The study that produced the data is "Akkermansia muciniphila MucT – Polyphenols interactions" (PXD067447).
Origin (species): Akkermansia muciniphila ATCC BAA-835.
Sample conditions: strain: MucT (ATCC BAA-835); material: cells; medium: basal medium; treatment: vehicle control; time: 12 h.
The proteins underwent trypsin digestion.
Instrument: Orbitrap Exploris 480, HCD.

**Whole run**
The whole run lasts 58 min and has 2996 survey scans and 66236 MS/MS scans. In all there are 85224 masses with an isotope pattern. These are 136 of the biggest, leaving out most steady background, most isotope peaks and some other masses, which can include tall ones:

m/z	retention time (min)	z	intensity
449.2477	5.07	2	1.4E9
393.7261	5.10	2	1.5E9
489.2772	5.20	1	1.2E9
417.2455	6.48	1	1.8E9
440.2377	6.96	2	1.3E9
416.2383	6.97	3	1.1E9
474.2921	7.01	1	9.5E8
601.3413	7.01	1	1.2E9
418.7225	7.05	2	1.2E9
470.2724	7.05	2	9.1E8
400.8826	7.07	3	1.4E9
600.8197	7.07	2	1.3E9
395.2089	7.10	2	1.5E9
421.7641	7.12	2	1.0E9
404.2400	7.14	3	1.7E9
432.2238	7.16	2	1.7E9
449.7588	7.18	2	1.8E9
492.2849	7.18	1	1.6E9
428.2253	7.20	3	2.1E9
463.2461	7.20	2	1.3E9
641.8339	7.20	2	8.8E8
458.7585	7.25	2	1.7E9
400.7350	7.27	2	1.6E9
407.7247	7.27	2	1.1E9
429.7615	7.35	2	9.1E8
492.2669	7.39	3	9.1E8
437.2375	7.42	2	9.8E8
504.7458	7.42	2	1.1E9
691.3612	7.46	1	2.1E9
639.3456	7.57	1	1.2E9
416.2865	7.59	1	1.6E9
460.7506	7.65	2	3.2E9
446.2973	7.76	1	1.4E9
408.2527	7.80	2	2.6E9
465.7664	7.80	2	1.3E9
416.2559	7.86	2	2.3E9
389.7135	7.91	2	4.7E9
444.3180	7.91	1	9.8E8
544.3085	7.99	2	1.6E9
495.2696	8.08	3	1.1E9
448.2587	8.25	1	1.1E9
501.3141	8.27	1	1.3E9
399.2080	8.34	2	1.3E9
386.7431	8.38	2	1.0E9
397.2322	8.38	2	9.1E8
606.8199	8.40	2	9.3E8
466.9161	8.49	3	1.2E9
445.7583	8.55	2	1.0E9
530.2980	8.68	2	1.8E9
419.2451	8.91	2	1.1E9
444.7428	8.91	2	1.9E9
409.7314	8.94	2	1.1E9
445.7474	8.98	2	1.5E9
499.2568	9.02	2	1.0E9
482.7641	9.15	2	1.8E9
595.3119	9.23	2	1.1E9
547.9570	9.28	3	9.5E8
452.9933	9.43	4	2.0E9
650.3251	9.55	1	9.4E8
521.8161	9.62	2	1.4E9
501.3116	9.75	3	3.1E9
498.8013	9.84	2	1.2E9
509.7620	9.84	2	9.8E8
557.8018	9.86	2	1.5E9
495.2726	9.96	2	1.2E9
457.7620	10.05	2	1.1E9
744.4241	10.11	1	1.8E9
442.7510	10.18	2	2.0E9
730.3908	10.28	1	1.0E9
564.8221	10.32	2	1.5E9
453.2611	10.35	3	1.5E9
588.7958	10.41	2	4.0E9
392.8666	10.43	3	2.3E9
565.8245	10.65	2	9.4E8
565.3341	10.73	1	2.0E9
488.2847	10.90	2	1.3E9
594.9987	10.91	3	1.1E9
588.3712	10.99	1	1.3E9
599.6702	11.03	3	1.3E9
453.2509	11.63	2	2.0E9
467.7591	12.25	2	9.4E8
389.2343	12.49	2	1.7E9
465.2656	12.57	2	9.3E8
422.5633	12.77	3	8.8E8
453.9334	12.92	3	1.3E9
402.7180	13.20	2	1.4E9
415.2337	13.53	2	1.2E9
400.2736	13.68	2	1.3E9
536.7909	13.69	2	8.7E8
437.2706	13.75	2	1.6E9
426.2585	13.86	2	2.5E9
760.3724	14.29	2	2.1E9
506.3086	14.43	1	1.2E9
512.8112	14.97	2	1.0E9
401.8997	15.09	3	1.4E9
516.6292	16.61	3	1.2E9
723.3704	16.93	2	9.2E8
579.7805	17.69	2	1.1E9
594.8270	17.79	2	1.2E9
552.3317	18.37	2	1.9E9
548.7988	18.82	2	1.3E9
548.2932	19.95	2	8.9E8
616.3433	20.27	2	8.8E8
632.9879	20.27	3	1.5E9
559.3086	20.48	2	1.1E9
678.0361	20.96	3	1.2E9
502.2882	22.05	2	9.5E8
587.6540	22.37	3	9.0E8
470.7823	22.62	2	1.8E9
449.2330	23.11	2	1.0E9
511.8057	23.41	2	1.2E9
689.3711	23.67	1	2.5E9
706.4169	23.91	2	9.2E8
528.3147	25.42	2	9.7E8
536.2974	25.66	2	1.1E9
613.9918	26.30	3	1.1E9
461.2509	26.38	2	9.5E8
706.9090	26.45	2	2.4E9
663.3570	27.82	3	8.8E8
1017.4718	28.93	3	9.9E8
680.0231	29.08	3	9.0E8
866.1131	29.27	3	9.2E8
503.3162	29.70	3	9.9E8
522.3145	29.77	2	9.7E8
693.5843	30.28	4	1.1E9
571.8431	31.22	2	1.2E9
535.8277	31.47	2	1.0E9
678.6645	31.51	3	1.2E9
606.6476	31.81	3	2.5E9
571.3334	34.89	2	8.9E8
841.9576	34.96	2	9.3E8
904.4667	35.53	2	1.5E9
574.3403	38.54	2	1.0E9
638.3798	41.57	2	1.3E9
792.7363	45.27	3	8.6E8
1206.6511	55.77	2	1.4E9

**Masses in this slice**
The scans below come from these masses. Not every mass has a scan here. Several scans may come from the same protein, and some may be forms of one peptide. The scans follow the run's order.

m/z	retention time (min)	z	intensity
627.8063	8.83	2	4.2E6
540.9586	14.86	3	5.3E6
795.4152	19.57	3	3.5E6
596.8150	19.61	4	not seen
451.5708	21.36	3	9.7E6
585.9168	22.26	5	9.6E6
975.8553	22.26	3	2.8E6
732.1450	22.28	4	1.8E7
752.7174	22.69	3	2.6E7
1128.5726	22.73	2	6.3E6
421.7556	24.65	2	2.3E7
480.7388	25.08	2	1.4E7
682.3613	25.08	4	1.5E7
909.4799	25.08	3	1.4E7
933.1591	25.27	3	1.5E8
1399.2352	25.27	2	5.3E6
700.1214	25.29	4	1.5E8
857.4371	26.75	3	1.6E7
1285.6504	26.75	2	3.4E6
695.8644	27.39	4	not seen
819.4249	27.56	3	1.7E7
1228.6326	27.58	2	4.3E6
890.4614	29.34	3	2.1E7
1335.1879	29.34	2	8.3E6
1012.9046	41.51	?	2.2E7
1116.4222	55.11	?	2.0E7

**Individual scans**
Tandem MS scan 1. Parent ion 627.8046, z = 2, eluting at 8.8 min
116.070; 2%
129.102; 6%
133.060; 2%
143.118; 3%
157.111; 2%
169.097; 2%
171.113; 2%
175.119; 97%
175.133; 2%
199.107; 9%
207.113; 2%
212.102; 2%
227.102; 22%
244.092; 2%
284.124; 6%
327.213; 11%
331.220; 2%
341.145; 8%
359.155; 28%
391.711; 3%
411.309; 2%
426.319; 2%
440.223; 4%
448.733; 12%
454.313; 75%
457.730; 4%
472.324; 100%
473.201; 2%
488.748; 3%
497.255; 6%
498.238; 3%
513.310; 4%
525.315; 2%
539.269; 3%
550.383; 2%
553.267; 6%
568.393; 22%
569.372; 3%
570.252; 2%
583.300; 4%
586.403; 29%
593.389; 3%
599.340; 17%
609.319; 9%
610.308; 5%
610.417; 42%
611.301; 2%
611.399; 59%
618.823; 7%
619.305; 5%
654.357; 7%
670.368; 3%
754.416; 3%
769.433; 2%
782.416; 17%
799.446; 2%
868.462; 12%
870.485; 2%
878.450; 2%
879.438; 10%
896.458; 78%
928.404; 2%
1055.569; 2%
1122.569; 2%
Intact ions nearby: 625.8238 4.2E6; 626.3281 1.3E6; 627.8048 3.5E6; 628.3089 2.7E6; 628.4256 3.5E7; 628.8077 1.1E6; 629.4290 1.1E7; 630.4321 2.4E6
Hits: {"AVRPTEQNPEGG": "99%"}
Matched peaks: 133.06 -> y2+, 143.12 -> a2+, 171.11 -> b2+, 244.09 -> y3-H2O+, 284.12 -> internal PEG, 327.21 -> b3+, 341.15 -> y4-H2O+, 359.16 -> y4+, 391.71 -> b7++, 440.22 -> b8-NH3++, 448.73 -> b8++, 473.20 -> y5+, 488.75 -> b9-NH3++, 497.26 -> b9++, 525.32 -> b5+, 553.27 -> b10-NH3++, 570.25 -> internal PTEQN, 654.36 -> b6+, 754.42 -> a7+, 782.42 -> b7+, 868.46 -> a8+, 878.45 -> b8-H2O+, 879.44 -> b8-NH3+, 896.46 -> b8+, 928.40 -> y9+

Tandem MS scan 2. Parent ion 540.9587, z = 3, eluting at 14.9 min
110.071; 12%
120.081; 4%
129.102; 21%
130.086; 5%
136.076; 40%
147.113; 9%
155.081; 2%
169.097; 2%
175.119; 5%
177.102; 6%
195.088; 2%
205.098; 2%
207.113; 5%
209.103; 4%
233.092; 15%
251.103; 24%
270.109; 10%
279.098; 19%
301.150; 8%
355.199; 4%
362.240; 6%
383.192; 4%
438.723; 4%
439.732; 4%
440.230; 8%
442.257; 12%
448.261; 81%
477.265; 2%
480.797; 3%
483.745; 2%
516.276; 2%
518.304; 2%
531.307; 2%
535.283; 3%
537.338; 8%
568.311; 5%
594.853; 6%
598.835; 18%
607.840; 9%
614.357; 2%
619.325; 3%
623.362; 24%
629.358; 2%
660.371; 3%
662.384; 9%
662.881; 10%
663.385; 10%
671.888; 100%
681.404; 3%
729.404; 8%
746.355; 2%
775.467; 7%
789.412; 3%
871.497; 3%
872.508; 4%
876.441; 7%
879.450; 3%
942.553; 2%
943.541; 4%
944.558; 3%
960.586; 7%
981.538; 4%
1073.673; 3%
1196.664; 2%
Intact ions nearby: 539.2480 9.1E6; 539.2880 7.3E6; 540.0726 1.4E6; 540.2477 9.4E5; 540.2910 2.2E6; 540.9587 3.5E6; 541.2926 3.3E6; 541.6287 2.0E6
Hits: {"YDPGDLGKLGKDSKK": "99%"}
Matched peaks: 129.10 -> y1-H2O+, 130.09 -> y1-NH3+, 136.08 -> imm. Y, 147.11 -> y1+, 155.08 -> internal PG, 251.10 -> a2+, 270.11 -> internal DPG, 279.10 -> b2+, 301.15 -> internal GKD, 362.24 -> y3+, 383.19 -> internal PGDL, 448.26 -> y13+++, 477.27 -> y4+, 480.80 -> y9++, 535.28 -> p-NH3+++, 537.34 -> y10++, 568.31 -> internal PGDLGK, 594.85 -> y11++, 614.36 -> y12-H2O++, 623.36 -> y12++, 662.38 -> y6+, 662.88 -> y13-H2O++, 663.39 -> y13-H2O++ isotope, 671.89 -> y13++, 729.40 -> y14++, 775.47 -> y7+, 960.59 -> y9+, 1073.67 -> y10+

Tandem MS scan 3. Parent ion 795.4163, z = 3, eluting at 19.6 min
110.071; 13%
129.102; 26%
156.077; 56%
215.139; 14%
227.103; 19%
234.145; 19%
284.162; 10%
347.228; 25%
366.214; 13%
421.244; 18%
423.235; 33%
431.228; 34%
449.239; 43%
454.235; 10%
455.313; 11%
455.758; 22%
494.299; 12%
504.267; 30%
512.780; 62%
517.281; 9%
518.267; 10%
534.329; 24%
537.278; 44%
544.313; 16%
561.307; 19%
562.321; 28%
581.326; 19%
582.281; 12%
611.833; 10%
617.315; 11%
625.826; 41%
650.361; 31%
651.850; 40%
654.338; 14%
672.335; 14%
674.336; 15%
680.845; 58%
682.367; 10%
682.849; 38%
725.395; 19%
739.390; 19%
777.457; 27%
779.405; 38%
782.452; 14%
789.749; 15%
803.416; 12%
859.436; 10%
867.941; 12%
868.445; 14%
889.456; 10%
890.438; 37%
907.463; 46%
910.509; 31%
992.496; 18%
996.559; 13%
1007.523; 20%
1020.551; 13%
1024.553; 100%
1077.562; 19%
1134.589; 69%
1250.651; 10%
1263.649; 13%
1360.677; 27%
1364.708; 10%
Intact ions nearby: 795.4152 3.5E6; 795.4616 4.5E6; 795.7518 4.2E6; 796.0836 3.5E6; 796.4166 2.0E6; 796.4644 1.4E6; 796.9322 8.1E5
Hits: {"KAVRPTEQNPEGGIQEINGPIH": "99%"}
Matched peaks: 110.07 -> imm. H, 156.08 -> y1+, 227.10 -> internal PE, 366.21 -> y3+, 423.24 -> y4+, 454.24 -> y8++, 455.31 -> b4+, 455.76 -> b8++, 504.27 -> b9-NH3++, 512.78 -> b9++, 537.28 -> y5+, 561.31 -> b10++, 617.32 -> b11-NH3++, 625.83 -> b11++, 650.36 -> y6+, 654.34 -> b12++, 672.34 -> y13-NH3++, 674.34 -> b13-NH3++, 680.85 -> y13++, 682.85 -> b13++, 739.39 -> b14++, 779.41 -> y7+, 782.45 -> b7+, 803.42 -> b15++, 859.44 -> b16-NH3++, 867.94 -> b16++, 868.45 -> b16++ isotope, 889.46 -> y8-H2O+, 890.44 -> y8-NH3+, 907.46 -> y8+, 910.51 -> b8+, 996.56 -> a9+, 1007.52 -> b9-NH3+, 1020.55 -> y9+, 1024.55 -> b9+, 1077.56 -> y10+, 1134.59 -> y11+, 1250.65 -> b11+, 1360.68 -> y13+

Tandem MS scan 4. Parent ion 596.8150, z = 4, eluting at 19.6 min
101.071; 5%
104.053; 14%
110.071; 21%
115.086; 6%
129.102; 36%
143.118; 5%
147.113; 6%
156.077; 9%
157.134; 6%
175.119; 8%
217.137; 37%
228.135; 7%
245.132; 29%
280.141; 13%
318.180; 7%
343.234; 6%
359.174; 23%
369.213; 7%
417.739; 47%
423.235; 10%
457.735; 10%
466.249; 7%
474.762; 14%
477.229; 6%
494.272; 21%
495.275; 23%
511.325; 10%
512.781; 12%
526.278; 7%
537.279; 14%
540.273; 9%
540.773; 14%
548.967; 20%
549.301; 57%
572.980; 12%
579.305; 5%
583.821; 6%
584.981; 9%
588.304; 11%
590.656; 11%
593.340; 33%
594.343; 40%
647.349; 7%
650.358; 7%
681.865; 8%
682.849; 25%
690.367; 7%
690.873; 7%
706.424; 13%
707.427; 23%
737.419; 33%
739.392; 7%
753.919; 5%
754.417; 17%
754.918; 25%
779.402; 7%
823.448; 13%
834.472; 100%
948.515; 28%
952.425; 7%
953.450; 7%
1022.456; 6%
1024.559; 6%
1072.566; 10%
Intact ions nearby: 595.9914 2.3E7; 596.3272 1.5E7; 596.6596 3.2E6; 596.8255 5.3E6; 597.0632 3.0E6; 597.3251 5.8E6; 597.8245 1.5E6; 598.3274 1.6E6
The same neutral mass as scan 3, in a different charge state and at about the same time. The peaks in common include that scan's b9++, b13++, b14++, y1+, y4+, y5+, y6+ and y7+.
Hits: {"KAVRPTEQNPEGGIQEINGPIH": "90%"}
Matched peaks: 101.07 -> imm. Q, 110.07 -> imm. H, 156.08 -> y1+, 423.24 -> y4+, 512.78 -> b9++, 537.28 -> y5+, 650.36 -> y6+, 682.85 -> b13++, 739.39 -> b14++, 779.40 -> y7+, 1024.56 -> b9+

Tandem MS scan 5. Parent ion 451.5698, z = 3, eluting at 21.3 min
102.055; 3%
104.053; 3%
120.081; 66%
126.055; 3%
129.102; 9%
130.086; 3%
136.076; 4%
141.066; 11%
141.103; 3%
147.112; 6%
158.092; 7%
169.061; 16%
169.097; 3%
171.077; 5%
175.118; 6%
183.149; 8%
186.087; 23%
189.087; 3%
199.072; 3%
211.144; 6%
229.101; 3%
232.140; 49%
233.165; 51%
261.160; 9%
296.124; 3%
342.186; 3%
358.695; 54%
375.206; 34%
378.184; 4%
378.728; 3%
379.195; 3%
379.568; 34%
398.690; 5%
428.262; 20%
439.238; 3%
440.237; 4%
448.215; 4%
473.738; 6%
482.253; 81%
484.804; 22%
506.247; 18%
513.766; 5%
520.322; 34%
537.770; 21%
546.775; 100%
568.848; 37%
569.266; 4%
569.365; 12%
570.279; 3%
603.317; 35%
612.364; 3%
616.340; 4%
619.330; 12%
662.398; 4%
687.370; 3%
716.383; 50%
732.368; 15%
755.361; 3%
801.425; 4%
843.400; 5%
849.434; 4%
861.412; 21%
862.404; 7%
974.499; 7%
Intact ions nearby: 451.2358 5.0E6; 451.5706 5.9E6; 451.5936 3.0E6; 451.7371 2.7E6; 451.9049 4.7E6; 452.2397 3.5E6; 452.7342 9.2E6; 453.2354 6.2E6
Hits: {"FIEPYRVTDGR": "99%"}
Matched peaks: 102.06 -> imm. E, 120.08 -> imm. F, 136.08 -> imm. Y, 158.09 -> y1-NH3+, 175.12 -> y1+, 232.14 -> y2+, 233.17 -> a2+, 261.16 -> b2+, 448.22 -> y4+, 473.74 -> y8-NH3++, 482.25 -> y8++, 537.77 -> y9-H2O++, 546.78 -> y9++, 603.32 -> y10++, 732.37 -> internal PYRVTD

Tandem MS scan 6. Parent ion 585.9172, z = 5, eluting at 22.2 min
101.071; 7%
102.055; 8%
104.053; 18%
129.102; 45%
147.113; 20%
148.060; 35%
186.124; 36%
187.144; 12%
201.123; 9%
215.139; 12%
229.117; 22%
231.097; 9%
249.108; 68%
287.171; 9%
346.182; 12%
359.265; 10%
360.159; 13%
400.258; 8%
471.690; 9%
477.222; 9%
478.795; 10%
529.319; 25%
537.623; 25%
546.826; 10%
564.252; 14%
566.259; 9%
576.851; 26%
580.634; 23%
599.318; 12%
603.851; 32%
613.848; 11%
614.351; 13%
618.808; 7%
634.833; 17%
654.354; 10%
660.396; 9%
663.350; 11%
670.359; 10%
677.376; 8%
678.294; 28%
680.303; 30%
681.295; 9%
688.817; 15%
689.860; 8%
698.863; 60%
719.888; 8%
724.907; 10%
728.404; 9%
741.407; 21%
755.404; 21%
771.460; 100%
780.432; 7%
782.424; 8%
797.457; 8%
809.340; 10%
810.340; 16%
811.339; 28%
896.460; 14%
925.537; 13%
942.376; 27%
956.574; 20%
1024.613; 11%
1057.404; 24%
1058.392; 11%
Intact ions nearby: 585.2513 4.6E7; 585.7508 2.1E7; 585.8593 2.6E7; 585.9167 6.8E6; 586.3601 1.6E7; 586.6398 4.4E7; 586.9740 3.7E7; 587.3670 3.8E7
Compared with scan 1, the neutral mass is about 1670.95 Da heavier. Shared peaks include scan 1's b6+, b7+ and b8+.
Hits: {"AVRPTEQNPEGGIQEINGPIHISNVKK": "90%"}
Matched peaks: 101.07 -> imm. Q, 102.06 -> imm. E, 129.10 -> y1-H2O+, 147.11 -> y1+, 546.83 -> y10++, 603.85 -> y11++, 618.81 -> b12++, 654.35 -> b6+, 660.40 -> y12++, 677.38 -> y19+++, 724.91 -> y13++, 780.43 -> y14-NH3++, 782.42 -> b7+, 896.46 -> b8+
Probable second peptide in the scan: LDMMNSMGNR, charge 2, m/z 584.75; its peaks: 229.12 -> b2+, 346.18 -> y3+, 360.16 -> b3+, 477.22 -> y4+, 678.29 -> y6+, 809.34 -> y7+

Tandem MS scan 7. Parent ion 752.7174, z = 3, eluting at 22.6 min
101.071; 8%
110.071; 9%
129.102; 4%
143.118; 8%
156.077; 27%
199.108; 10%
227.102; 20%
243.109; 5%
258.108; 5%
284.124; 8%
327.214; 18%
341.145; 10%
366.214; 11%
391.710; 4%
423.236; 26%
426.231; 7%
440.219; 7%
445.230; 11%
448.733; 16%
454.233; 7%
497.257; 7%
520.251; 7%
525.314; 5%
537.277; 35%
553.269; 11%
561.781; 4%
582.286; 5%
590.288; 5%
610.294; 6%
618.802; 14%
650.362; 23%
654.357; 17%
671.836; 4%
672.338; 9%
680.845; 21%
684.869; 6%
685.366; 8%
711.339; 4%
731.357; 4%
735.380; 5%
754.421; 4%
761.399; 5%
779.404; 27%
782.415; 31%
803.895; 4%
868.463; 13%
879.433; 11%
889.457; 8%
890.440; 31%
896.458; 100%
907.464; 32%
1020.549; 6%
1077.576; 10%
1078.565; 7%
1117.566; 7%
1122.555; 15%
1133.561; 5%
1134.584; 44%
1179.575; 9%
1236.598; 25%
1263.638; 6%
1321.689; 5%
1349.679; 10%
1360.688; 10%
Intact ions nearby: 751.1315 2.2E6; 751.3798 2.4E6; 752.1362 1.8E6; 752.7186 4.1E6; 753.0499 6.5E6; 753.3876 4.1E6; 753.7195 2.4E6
Against scan 3, this peptide measures about 128.10 Da lighter. Shared peaks include that scan's y7+, y8+, y8++, y9+, y10+, y11+, y13+ and y13++. Moved by the same mass, divided by the ion's charge: scan 3's b4+ to 327.21 (b3+ here), b7+ to 654.36 (b6+ here), b8+ to 782.42 (b7+ here), b8++ to 391.71 (b7++ here), b9+ to 896.46 (b8+ here).
Hits: {"AVRPTEQNPEGGIQEINGPIH": "99%"}
Matched peaks: 101.07 -> imm. Q, 110.07 -> imm. H, 143.12 -> a2+, 156.08 -> y1+, 199.11 -> internal PT, 227.10 -> internal PE, 243.11 -> internal QN, 258.11 -> internal EQ, 284.12 -> internal PEG, 327.21 -> b3+, 341.15 -> internal NPE, 366.21 -> y3+, 391.71 -> b7++, 423.24 -> y4+, 440.22 -> b8-NH3++, 445.23 -> y8-H2O++, 448.73 -> b8++, 454.23 -> y8++, 497.26 -> b9++, 520.25 -> y5-NH3+, 525.31 -> b5+, 537.28 -> y5+, 553.27 -> b10-NH3++, 561.78 -> b10++, 582.29 -> internal PEGGIQ, 590.29 -> b11++, 610.29 -> b12-NH3++, 618.80 -> b12++, 650.36 -> y6+, 654.36 -> b6+, 671.84 -> y13-H2O++, 672.34 -> y13-NH3++, 680.85 -> y13++, 754.42 -> a7+, 761.40 -> y7-H2O+, 779.40 -> y7+, 782.42 -> b7+, 803.90 -> b15++, 868.46 -> a8+, 879.43 -> b8-NH3+, 889.46 -> y8-H2O+, 890.44 -> y8-NH3+, 896.46 -> b8+, 907.46 -> y8+, 1020.55 -> y9+, 1077.58 -> y10+, 1117.57 -> y11-NH3+, 1122.56 -> b10+, 1134.58 -> y11+, 1179.58 -> b11+, 1236.60 -> b12+, 1263.64 -> y12+, 1321.69 -> a13+, 1349.68 -> b13+, 1360.69 -> y13+

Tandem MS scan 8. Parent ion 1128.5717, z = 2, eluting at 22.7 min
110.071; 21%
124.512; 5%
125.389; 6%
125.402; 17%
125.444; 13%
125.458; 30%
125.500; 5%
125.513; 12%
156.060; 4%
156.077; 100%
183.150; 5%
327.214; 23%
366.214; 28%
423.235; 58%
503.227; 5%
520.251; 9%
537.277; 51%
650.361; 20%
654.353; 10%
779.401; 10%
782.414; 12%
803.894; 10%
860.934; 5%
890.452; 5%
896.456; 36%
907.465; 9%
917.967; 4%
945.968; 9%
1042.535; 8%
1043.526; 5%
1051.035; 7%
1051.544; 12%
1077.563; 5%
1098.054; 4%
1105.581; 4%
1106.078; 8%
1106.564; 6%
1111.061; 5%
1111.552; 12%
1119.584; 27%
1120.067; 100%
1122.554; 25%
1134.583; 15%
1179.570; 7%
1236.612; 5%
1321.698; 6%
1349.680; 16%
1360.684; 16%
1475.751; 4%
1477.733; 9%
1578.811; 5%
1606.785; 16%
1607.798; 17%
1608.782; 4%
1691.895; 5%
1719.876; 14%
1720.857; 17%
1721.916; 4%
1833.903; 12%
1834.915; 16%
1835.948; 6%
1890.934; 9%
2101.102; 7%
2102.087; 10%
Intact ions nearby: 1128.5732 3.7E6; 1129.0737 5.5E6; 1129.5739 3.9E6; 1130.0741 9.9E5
The same neutral mass as scan 7, in a different charge state and at about the same time. Shared peaks include that scan's y4+, y5+, y6+, y7+, y8+, y10+, y11+ and y13+.
Hits: {"AVRPTEQNPEGGIQEINGPIH": "99%"}
Matched peaks: 110.07 -> imm. H, 156.08 -> y1+, 327.21 -> b3+, 366.21 -> y3+, 423.24 -> y4+, 520.25 -> y5-NH3+, 537.28 -> y5+, 650.36 -> y6+, 654.35 -> b6+, 779.40 -> y7+, 782.41 -> b7+, 803.89 -> b15++, 896.46 -> b8+, 907.47 -> y8+, 945.97 -> b18++, 1042.54 -> b20-NH3++, 1043.53 -> y19++, 1051.04 -> b20++, 1051.54 -> b20++ isotope, 1077.56 -> y10+, 1120.07 -> p-NH3++, 1122.55 -> b10+, 1134.58 -> y11+, 1179.57 -> b11+, 1236.61 -> b12+, 1349.68 -> b13+, 1360.68 -> y13+, 1477.73 -> b14+, 1606.79 -> b15+, 1607.80 -> b15+ isotope, 1719.88 -> b16+, 1833.90 -> b17+, 1834.92 -> b17+ isotope, 1890.93 -> b18+

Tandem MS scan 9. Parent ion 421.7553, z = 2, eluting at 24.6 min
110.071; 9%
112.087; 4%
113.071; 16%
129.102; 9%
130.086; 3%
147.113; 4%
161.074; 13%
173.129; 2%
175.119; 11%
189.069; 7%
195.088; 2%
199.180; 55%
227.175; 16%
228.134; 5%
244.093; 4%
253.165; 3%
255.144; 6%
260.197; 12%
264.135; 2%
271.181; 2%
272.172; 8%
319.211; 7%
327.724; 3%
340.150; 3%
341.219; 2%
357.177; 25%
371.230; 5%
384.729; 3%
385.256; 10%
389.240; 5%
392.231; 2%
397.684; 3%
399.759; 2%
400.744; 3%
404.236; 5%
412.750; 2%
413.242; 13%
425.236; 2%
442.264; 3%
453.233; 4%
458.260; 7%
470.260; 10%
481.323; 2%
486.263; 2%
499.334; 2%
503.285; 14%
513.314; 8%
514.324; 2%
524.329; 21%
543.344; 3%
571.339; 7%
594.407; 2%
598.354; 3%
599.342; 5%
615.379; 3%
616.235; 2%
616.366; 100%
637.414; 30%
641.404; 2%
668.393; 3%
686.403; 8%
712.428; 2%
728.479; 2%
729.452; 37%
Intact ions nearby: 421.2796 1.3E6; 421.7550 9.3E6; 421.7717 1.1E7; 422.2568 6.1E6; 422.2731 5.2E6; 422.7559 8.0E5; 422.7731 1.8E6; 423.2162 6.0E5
Hits: {"CVVRLPR": "50%"}
Matched peaks: 112.09 -> imm. R-NH3, 175.12 -> y1+, 255.14 -> y2-NH3+, 271.18 -> y4++, 272.17 -> y2+, 385.26 -> y3+, 412.75 -> p-H2O++, 413.24 -> p-NH3++, 458.26 -> b4+, 524.33 -> y4-NH3+, 543.34 -> a5+, 571.34 -> b5+, 668.39 -> b6+
Probable second peptide in the scan: IILNELK, charge 2, m/z 421.77; its peaks: 147.11 -> y1+, 227.18 -> b2+, 260.20 -> y2+, 389.24 -> y3+, 503.29 -> y4+, 616.37 -> y5+, 729.45 -> y6+

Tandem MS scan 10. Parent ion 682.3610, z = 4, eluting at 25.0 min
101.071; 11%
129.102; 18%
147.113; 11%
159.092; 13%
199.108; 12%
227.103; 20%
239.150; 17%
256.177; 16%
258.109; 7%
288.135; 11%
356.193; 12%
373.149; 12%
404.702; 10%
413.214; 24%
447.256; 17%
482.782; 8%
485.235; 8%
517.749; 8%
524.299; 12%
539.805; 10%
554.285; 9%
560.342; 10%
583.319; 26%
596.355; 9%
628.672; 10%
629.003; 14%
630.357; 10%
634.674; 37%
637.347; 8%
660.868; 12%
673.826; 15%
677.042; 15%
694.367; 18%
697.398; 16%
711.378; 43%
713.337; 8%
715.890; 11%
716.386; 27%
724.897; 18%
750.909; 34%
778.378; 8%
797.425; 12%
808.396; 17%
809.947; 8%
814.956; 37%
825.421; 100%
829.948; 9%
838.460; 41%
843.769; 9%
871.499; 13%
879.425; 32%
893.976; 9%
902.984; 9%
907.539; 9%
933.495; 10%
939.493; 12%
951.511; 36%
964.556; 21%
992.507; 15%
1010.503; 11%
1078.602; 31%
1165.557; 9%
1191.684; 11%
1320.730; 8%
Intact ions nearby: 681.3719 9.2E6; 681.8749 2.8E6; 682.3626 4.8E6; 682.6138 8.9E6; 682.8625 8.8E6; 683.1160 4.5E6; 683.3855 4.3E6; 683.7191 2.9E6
Hits: {"VRPTEQNPEGGIQEINGPIHISNVK": "99%"}
Matched peaks: 101.07 -> imm. Q, 129.10 -> y1-H2O+, 147.11 -> y1+, 199.11 -> internal PT, 227.10 -> internal PE, 239.15 -> b2-NH3+, 256.18 -> b2+, 258.11 -> internal EQ, 356.19 -> b6++, 404.70 -> b7-NH3++, 413.21 -> b7++, 447.26 -> y4+, 482.78 -> y9++, 485.24 -> internal QEIN, 517.75 -> b9-NH3++, 539.81 -> y10++, 560.34 -> y5+, 583.32 -> b5+, 634.67 -> y18+++, 660.87 -> y12++, 697.40 -> y6+, 711.38 -> b6+, 715.89 -> y13-H2O++, 716.39 -> y13-NH3++, 724.90 -> y13++, 797.43 -> a7+, 808.40 -> b7-NH3+, 809.95 -> y15++, 825.42 -> b7+, 829.95 -> y16-NH3++, 838.46 -> y16++, 893.98 -> y17-H2O++, 902.98 -> y17++, 907.54 -> y8+, 951.51 -> y18++, 964.56 -> y9+, 1078.60 -> y10+, 1165.56 -> b11+, 1191.68 -> y11+, 1320.73 -> y12+

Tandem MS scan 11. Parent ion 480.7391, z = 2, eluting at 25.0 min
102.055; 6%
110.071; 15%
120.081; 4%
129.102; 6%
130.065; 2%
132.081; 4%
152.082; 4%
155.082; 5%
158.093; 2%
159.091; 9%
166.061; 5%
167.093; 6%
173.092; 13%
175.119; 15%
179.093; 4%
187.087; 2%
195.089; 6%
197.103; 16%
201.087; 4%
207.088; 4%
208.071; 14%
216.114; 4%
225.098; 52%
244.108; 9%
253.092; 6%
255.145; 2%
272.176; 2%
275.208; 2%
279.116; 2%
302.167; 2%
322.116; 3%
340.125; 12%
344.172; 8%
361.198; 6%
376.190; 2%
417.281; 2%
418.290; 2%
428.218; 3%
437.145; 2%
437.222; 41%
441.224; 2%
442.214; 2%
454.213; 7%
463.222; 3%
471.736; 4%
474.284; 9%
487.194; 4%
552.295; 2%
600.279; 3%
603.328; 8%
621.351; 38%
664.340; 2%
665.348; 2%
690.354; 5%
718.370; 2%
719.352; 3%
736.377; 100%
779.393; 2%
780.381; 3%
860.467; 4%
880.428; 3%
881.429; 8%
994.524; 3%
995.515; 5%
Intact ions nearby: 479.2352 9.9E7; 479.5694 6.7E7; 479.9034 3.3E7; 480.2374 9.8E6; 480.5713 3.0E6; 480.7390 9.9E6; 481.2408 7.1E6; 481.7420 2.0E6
Hits: {"SHDFLWR": "99%"}
Matched peaks: 110.07 -> imm. H, 120.08 -> imm. F, 158.09 -> y1-NH3+, 159.09 -> imm. W, 175.12 -> y1+, 197.10 -> a2+, 207.09 -> b2-H2O+, 225.10 -> b2+, 253.09 -> internal HD, 322.12 -> b3-H2O+, 340.13 -> b3+, 344.17 -> y2-NH3+, 361.20 -> y2+, 376.19 -> internal DFL, 428.22 -> y6-H2O++, 437.22 -> y6++, 471.74 -> p-H2O++, 474.28 -> y3+, 487.19 -> b4+, 600.28 -> b5+, 621.35 -> y4+, 718.37 -> y5-H2O+, 719.35 -> y5-NH3+, 736.38 -> y5+

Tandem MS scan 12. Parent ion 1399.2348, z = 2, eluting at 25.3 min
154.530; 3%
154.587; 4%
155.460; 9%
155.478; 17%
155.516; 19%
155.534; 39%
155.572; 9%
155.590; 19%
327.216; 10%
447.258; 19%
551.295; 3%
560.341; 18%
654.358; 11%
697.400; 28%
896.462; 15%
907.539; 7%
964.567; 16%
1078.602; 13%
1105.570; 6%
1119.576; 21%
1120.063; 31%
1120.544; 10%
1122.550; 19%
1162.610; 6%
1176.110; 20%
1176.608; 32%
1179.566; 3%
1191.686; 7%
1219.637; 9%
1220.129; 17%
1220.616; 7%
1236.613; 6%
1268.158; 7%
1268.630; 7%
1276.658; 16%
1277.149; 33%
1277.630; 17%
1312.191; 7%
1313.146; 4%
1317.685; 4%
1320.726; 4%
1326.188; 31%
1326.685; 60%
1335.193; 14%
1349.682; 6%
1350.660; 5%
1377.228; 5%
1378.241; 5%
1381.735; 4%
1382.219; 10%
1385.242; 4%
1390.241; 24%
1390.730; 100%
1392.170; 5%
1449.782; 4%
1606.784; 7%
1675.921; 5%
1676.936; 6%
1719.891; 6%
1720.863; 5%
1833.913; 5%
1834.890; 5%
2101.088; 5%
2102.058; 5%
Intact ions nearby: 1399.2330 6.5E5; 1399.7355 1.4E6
Against scan 10, the neutral mass is about 71.04 Da heavier. Shared peaks include that scan's y4+, y5+, y6+, y8+, y9+, y10+, y11+ and y12+. Moved by the same mass: that scan's b2+ to 327.22 (b3+ here), b5+ to 654.36 (b6+ here), b7+ to 896.46 (b8+ here), b11+ to 1236.61 (b12+ here).
Hits: {"AVRPTEQNPEGGIQEINGPIHISNVK": "99%"}
Matched peaks: 327.22 -> b3+, 447.26 -> y4+, 560.34 -> y5+, 654.36 -> b6+, 697.40 -> y6+, 896.46 -> b8+, 907.54 -> y8+, 964.57 -> y9+, 1078.60 -> y10+, 1119.58 -> b21++, 1122.55 -> b10+, 1176.11 -> b22++, 1176.61 -> b22++ isotope, 1179.57 -> b11+, 1191.69 -> y11+, 1219.64 -> b23++, 1220.13 -> b23++ isotope, 1236.61 -> b12+, 1276.66 -> b24++, 1277.15 -> b24++ isotope, 1317.69 -> b25-NH3++, 1320.73 -> y12+, 1326.19 -> b25++, 1326.69 -> b25++ isotope, 1349.68 -> b13+, 1390.24 -> p-H2O++, 1390.73 -> p-NH3++, 1606.78 -> b15+, 1675.92 -> y16+, 1676.94 -> y16+ isotope, 1719.89 -> b16+, 1833.91 -> b17+, 2101.09 -> b20+

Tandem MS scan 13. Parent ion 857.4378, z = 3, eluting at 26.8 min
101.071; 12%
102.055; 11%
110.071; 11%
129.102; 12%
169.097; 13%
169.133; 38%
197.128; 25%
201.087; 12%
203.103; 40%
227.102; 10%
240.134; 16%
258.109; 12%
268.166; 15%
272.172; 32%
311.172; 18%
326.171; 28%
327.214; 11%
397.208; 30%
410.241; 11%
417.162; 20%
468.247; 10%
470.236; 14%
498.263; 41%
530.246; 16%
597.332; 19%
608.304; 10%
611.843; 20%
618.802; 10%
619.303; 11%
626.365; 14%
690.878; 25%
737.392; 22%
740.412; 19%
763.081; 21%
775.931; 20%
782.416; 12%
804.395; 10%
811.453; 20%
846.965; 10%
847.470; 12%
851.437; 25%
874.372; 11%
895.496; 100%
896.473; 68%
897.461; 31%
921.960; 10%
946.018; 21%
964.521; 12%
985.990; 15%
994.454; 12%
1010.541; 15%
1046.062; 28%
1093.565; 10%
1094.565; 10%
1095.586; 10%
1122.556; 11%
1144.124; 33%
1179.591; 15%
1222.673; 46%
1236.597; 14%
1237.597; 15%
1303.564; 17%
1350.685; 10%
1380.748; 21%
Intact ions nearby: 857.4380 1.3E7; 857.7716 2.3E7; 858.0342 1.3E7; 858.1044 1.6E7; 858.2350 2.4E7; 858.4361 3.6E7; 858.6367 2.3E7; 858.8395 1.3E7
Relative to scan 12, the neutral mass is about 227.16 Da lighter. The peaks in common include scan 12's b3+, b10+ and b12+. Moved by the same mass: scan 12's y6+ to 470.24 (y4+ here), y9+ to 737.39 (y7+ here), y10+ to 851.44 (y8+ here), y11+ to 964.52 (y9+ here), y12+ to 1093.57 (y10+ here).
Hits: {"AVRPTEQNPEGGIQEINGPIHISN": "90%"}
Matched peaks: 101.07 -> imm. Q, 102.06 -> imm. E, 110.07 -> imm. H, 327.21 -> b3+, 470.24 -> y4+, 618.80 -> b12++, 619.30 -> b12++ isotope, 737.39 -> y7+, 782.42 -> b7+, 851.44 -> y8+, 964.52 -> y9+, 985.99 -> b19-NH3++, 1093.57 -> y10+, 1094.57 -> a10+, 1122.56 -> b10+, 1236.60 -> b12+, 1237.60 -> b12+ isotope

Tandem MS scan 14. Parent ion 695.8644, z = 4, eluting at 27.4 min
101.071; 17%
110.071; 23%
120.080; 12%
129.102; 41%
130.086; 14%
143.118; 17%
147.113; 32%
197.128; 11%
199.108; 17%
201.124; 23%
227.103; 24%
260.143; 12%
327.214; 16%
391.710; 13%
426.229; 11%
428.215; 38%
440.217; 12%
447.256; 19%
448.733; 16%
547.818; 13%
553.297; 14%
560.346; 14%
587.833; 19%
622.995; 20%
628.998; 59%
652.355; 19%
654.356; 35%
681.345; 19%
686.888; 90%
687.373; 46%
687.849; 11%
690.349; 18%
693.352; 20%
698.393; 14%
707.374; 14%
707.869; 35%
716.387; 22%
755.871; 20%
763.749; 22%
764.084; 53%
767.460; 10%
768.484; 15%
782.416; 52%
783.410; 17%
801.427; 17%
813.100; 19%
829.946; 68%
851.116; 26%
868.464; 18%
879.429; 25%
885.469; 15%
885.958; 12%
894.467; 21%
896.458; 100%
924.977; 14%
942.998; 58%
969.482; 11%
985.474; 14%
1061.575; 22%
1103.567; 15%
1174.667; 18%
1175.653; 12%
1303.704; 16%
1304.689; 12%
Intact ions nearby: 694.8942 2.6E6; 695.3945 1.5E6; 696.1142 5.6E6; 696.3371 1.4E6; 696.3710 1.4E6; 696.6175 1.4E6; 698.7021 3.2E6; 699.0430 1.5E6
Compared with scan 12, the neutral mass is about 17.03 Da lighter. Shared peaks include that scan's b3+, b6+, b8+, y4+ and y5+. Moved by the same mass: that scan's y10+ to 1061.58, y11+ to 1174.67, y12+ to 1303.70.
Hits: {"AVRPTEQNPEGGIQEIN[Ammonia-loss]GPIHISNVK": "65%"}
Matched peaks: 101.07 -> imm. Q, 110.07 -> imm. H, 129.10 -> y1-H2O+, 130.09 -> y1-NH3+, 143.12 -> a2+, 147.11 -> y1+, 199.11 -> internal PT, 201.12 -> internal IS, 227.10 -> internal PE, 327.21 -> b3+, 391.71 -> b7++, 428.22 -> internal GIQE, 440.22 -> b8-NH3++, 447.26 -> y4+, 448.73 -> b8++, 560.35 -> y5+, 587.83 -> y11++, 629.00 -> y18+++, 652.36 -> y12++, 654.36 -> b6+, 707.37 -> y13-H2O++, 707.87 -> y13-NH3++, 716.39 -> y13++, 782.42 -> b7+, 801.43 -> y15++, 829.95 -> y16++, 868.46 -> a8+, 879.43 -> b8-NH3+, 885.47 -> y17-H2O++, 885.96 -> y17-NH3++, 894.47 -> y17++, 896.46 -> b8+, 943.00 -> y18++, 1061.58 -> y10+, 1174.67 -> y11+, 1303.70 -> y12+

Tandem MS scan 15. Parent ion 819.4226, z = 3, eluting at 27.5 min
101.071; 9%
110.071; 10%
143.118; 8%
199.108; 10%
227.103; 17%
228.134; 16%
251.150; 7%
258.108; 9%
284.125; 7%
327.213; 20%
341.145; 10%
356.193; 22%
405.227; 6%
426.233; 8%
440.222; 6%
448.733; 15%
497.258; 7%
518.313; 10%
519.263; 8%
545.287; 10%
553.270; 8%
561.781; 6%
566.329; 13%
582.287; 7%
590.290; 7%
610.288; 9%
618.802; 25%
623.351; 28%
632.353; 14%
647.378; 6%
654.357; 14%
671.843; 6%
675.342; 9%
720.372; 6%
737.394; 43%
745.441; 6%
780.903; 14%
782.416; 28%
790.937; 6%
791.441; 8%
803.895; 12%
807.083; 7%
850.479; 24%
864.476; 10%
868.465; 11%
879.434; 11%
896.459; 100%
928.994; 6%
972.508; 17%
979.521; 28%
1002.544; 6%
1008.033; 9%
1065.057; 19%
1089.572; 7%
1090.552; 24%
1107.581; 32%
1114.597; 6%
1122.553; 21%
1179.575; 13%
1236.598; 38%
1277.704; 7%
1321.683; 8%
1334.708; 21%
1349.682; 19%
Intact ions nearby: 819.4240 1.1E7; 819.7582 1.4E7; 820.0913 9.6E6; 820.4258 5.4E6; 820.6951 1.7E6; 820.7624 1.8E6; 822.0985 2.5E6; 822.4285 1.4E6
Relative to scan 13, the neutral mass is about 114.05 Da lighter. Shared peaks include that scan's b3+, b7+, b10+, b12+ and b12++. Shifted by that mass: that scan's y4+ to 356.19 (y3+ here), y7+ to 623.35 (y6+ here), y8+ to 737.39 (y7+ here), y9+ to 850.48 (y8+ here), y10+ to 979.52 (y9+ here).
Hits: {"AVRPTEQNPEGGIQEINGPIHIS": "99%"}
Matched peaks: 101.07 -> imm. Q, 110.07 -> imm. H, 143.12 -> a2+, 199.11 -> internal PT, 227.10 -> internal PE, 228.13 -> internal IN, 251.15 -> internal IH, 258.11 -> internal EQ, 284.13 -> internal PEG, 327.21 -> b3+, 341.15 -> internal NPE, 356.19 -> y3+, 405.23 -> internal GPIH, 440.22 -> b8-NH3++, 448.73 -> b8++, 497.26 -> b9++, 545.29 -> y10-H2O++, 553.27 -> b10-NH3++, 561.78 -> b10++, 566.33 -> y5+, 582.29 -> internal PEGGIQ, 590.29 -> b11++, 610.29 -> b12-NH3++, 618.80 -> b12++, 623.35 -> y6+, 654.36 -> b6+, 675.34 -> b13++, 720.37 -> y7-NH3+, 737.39 -> y7+, 780.90 -> y15++, 782.42 -> b7+, 803.90 -> b15++, 850.48 -> y8+, 868.47 -> a8+, 879.43 -> b8-NH3+, 896.46 -> b8+, 979.52 -> y9+, 1089.57 -> y10-H2O+, 1090.55 -> y10-NH3+, 1107.58 -> y10+, 1122.55 -> b10+, 1179.58 -> b11+, 1236.60 -> b12+, 1321.68 -> a13+, 1334.71 -> y13+, 1349.68 -> b13+

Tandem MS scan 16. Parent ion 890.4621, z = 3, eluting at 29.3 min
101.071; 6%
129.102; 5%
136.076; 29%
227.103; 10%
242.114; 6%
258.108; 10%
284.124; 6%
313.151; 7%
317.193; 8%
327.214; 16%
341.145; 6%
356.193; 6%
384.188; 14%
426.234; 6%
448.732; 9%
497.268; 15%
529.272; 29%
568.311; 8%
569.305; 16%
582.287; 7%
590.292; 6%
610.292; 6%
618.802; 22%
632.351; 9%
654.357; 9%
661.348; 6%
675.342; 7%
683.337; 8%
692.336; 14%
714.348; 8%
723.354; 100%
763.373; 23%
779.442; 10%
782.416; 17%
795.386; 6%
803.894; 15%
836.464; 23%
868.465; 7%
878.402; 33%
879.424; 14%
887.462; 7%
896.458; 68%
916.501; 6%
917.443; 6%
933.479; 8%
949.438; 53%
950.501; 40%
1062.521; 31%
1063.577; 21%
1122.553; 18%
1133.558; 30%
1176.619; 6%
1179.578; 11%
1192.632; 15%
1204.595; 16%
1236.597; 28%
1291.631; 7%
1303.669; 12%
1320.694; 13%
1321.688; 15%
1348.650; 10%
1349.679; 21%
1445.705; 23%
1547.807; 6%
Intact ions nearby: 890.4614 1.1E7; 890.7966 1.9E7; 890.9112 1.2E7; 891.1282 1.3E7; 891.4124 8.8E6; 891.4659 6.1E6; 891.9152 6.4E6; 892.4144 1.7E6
Relative to scan 13, this peptide measures about 99.07 Da heavier. Recurring here: that scan's b3+, b7+, b10+, b12+ and b12++. Moved by the same mass: that scan's y4+ to 569.31 (y5+ here), y7+ to 836.46 (y8+ here), y8+ to 950.50 (y9+ here), y10+ to 1192.63 (y11+ here).
Hits: {"AVRPTEQNPEGGIQEINGPIHISNV": "99%"}
Matched peaks: 101.07 -> imm. Q, 227.10 -> internal PE, 258.11 -> internal EQ, 284.12 -> internal PEG, 327.21 -> b3+, 341.15 -> internal NPE, 356.19 -> internal GGIQ, 448.73 -> b8++, 569.31 -> y5+, 582.29 -> internal PEGGIQ, 590.29 -> b11++, 610.29 -> b12-NH3++, 618.80 -> b12++, 654.36 -> b6+, 675.34 -> b13++, 779.44 -> y7+, 782.42 -> b7+, 795.39 -> b15-NH3++, 803.89 -> b15++, 836.46 -> y8+, 868.47 -> a8+, 879.42 -> b8-NH3+, 887.46 -> y17++, 896.46 -> b8+, 933.48 -> y9-NH3+, 950.50 -> y9+, 1122.55 -> b10+, 1179.58 -> b11+, 1192.63 -> y11+, 1236.60 -> b12+, 1303.67 -> y12-NH3+, 1320.69 -> y12+, 1321.69 -> a13+, 1349.68 -> b13+, 1547.81 -> y15+

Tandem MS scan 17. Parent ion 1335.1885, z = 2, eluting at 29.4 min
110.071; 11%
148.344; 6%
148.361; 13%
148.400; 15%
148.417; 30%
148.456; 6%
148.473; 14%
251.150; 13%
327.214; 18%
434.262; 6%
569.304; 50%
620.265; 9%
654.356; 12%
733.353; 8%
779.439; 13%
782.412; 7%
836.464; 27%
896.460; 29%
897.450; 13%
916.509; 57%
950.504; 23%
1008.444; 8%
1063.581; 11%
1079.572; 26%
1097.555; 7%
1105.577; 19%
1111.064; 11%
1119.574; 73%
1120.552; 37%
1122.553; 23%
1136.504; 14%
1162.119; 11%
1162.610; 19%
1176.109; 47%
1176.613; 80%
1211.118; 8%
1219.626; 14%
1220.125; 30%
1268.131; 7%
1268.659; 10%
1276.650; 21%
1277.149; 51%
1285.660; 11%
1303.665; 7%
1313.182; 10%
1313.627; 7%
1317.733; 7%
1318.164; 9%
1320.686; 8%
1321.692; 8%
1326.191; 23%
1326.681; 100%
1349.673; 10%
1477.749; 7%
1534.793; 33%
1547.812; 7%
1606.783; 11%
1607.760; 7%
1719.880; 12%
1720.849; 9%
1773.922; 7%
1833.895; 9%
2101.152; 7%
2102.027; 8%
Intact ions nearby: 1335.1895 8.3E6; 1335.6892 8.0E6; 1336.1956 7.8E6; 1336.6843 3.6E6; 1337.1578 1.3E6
Same neutral mass as scan 16, in a different charge state and at about the same time. Recurring here: scan 16's b10+, b13+, y5+, y7+, y8+, y9+, y12+ and y15+.
Hits: {"AVRPTEQNPEGGIQEINGPIHISNV": "99%"}
Matched peaks: 110.07 -> imm. H, 251.15 -> internal IH, 327.21 -> b3+, 569.30 -> y5+, 654.36 -> b6+, 779.44 -> y7+, 782.41 -> b7+, 836.46 -> y8+, 896.46 -> b8+, 950.50 -> y9+, 1063.58 -> y10+, 1111.06 -> b21-NH3++, 1119.57 -> b21++, 1122.55 -> b10+, 1176.11 -> b22++, 1176.61 -> b22++ isotope, 1211.12 -> b23-NH3++, 1219.63 -> b23++, 1220.13 -> b23++ isotope, 1268.13 -> b24-NH3++, 1276.65 -> b24++, 1277.15 -> b24++ isotope, 1303.67 -> y12-NH3+, 1320.69 -> y12+, 1321.69 -> a13+, 1326.19 -> p-H2O++, 1326.68 -> p-NH3++, 1349.67 -> b13+, 1477.75 -> b14+, 1547.81 -> y15+, 1606.78 -> b15+, 1719.88 -> b16+, 1773.92 -> y17+, 1833.90 -> b17+

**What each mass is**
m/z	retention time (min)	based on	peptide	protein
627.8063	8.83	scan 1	AVRPTEQNPEGG	rplX
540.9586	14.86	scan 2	YDPGDLGKLGKDSKK	Polyphosphate kinase-2-related domain-containing protein (A0AAX0WJC6)
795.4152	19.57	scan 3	KAVRPTEQNPEGGIQEINGPIH	rplX
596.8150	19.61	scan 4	KAVRPTEQNPEGGIQEINGPIH	rplX
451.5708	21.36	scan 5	FIEPYRVTDGR	Polyphosphate kinase-2-related domain-containing protein (A0AAX0WJC6)
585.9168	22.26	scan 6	AVRPTEQNPEGGIQEINGPIHISNVKK	rplX
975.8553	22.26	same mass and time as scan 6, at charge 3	AVRPTEQNPEGGIQEINGPIHISNVKK	rplX
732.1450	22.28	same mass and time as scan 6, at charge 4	AVRPTEQNPEGGIQEINGPIHISNVKK	rplX
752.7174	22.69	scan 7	AVRPTEQNPEGGIQEINGPIH	rplX
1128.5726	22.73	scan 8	AVRPTEQNPEGGIQEINGPIH	rplX
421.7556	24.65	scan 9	CVVRLPR (uncertain)	Polyphosphate kinase-2-related domain-containing protein (A0AAX0WJC6), if the peptide is right
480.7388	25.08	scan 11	SHDFLWR	Polyphosphate kinase-2-related domain-containing protein (A0AAX0WJC6)
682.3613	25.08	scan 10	VRPTEQNPEGGIQEINGPIHISNVK	rplX
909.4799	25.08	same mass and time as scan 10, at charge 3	VRPTEQNPEGGIQEINGPIHISNVK	rplX
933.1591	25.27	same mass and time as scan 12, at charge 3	AVRPTEQNPEGGIQEINGPIHISNVK	rplX
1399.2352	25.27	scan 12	AVRPTEQNPEGGIQEINGPIHISNVK	rplX
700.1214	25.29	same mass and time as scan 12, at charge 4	AVRPTEQNPEGGIQEINGPIHISNVK	rplX
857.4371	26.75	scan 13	AVRPTEQNPEGGIQEINGPIHISN	rplX
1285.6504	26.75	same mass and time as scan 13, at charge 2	AVRPTEQNPEGGIQEINGPIHISN	rplX
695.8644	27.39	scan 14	AVRPTEQNPEGGIQEIN[Ammonia-loss]GPIHISNVK (uncertain)	rplX, if the peptide is right
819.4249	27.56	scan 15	AVRPTEQNPEGGIQEINGPIHIS	rplX
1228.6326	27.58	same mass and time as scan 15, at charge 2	AVRPTEQNPEGGIQEINGPIHIS	rplX
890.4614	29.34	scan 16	AVRPTEQNPEGGIQEINGPIHISNV	rplX
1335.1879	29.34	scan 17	AVRPTEQNPEGGIQEINGPIHISNV	rplX
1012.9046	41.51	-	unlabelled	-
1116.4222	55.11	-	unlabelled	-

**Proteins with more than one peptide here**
- Scans 1, 3, 4, 6, 7, 8, 10, 12, 13, 15, 16 and 17: 9 peptides of Large ribosomal subunit protein uL24 (rplX, B2UQM2). These scans cover residues 46-73 of its 75 residues. Scan 14 may belong here too.
- Scans 2, 5 and 11: 3 peptides of Polyphosphate kinase-2-related domain-containing protein (CXT95_07785, A0AAX0WJC6). These scans cover residues 15-25, 32-46 and 116-122 of its 308 residues. Scan 9 may belong here too.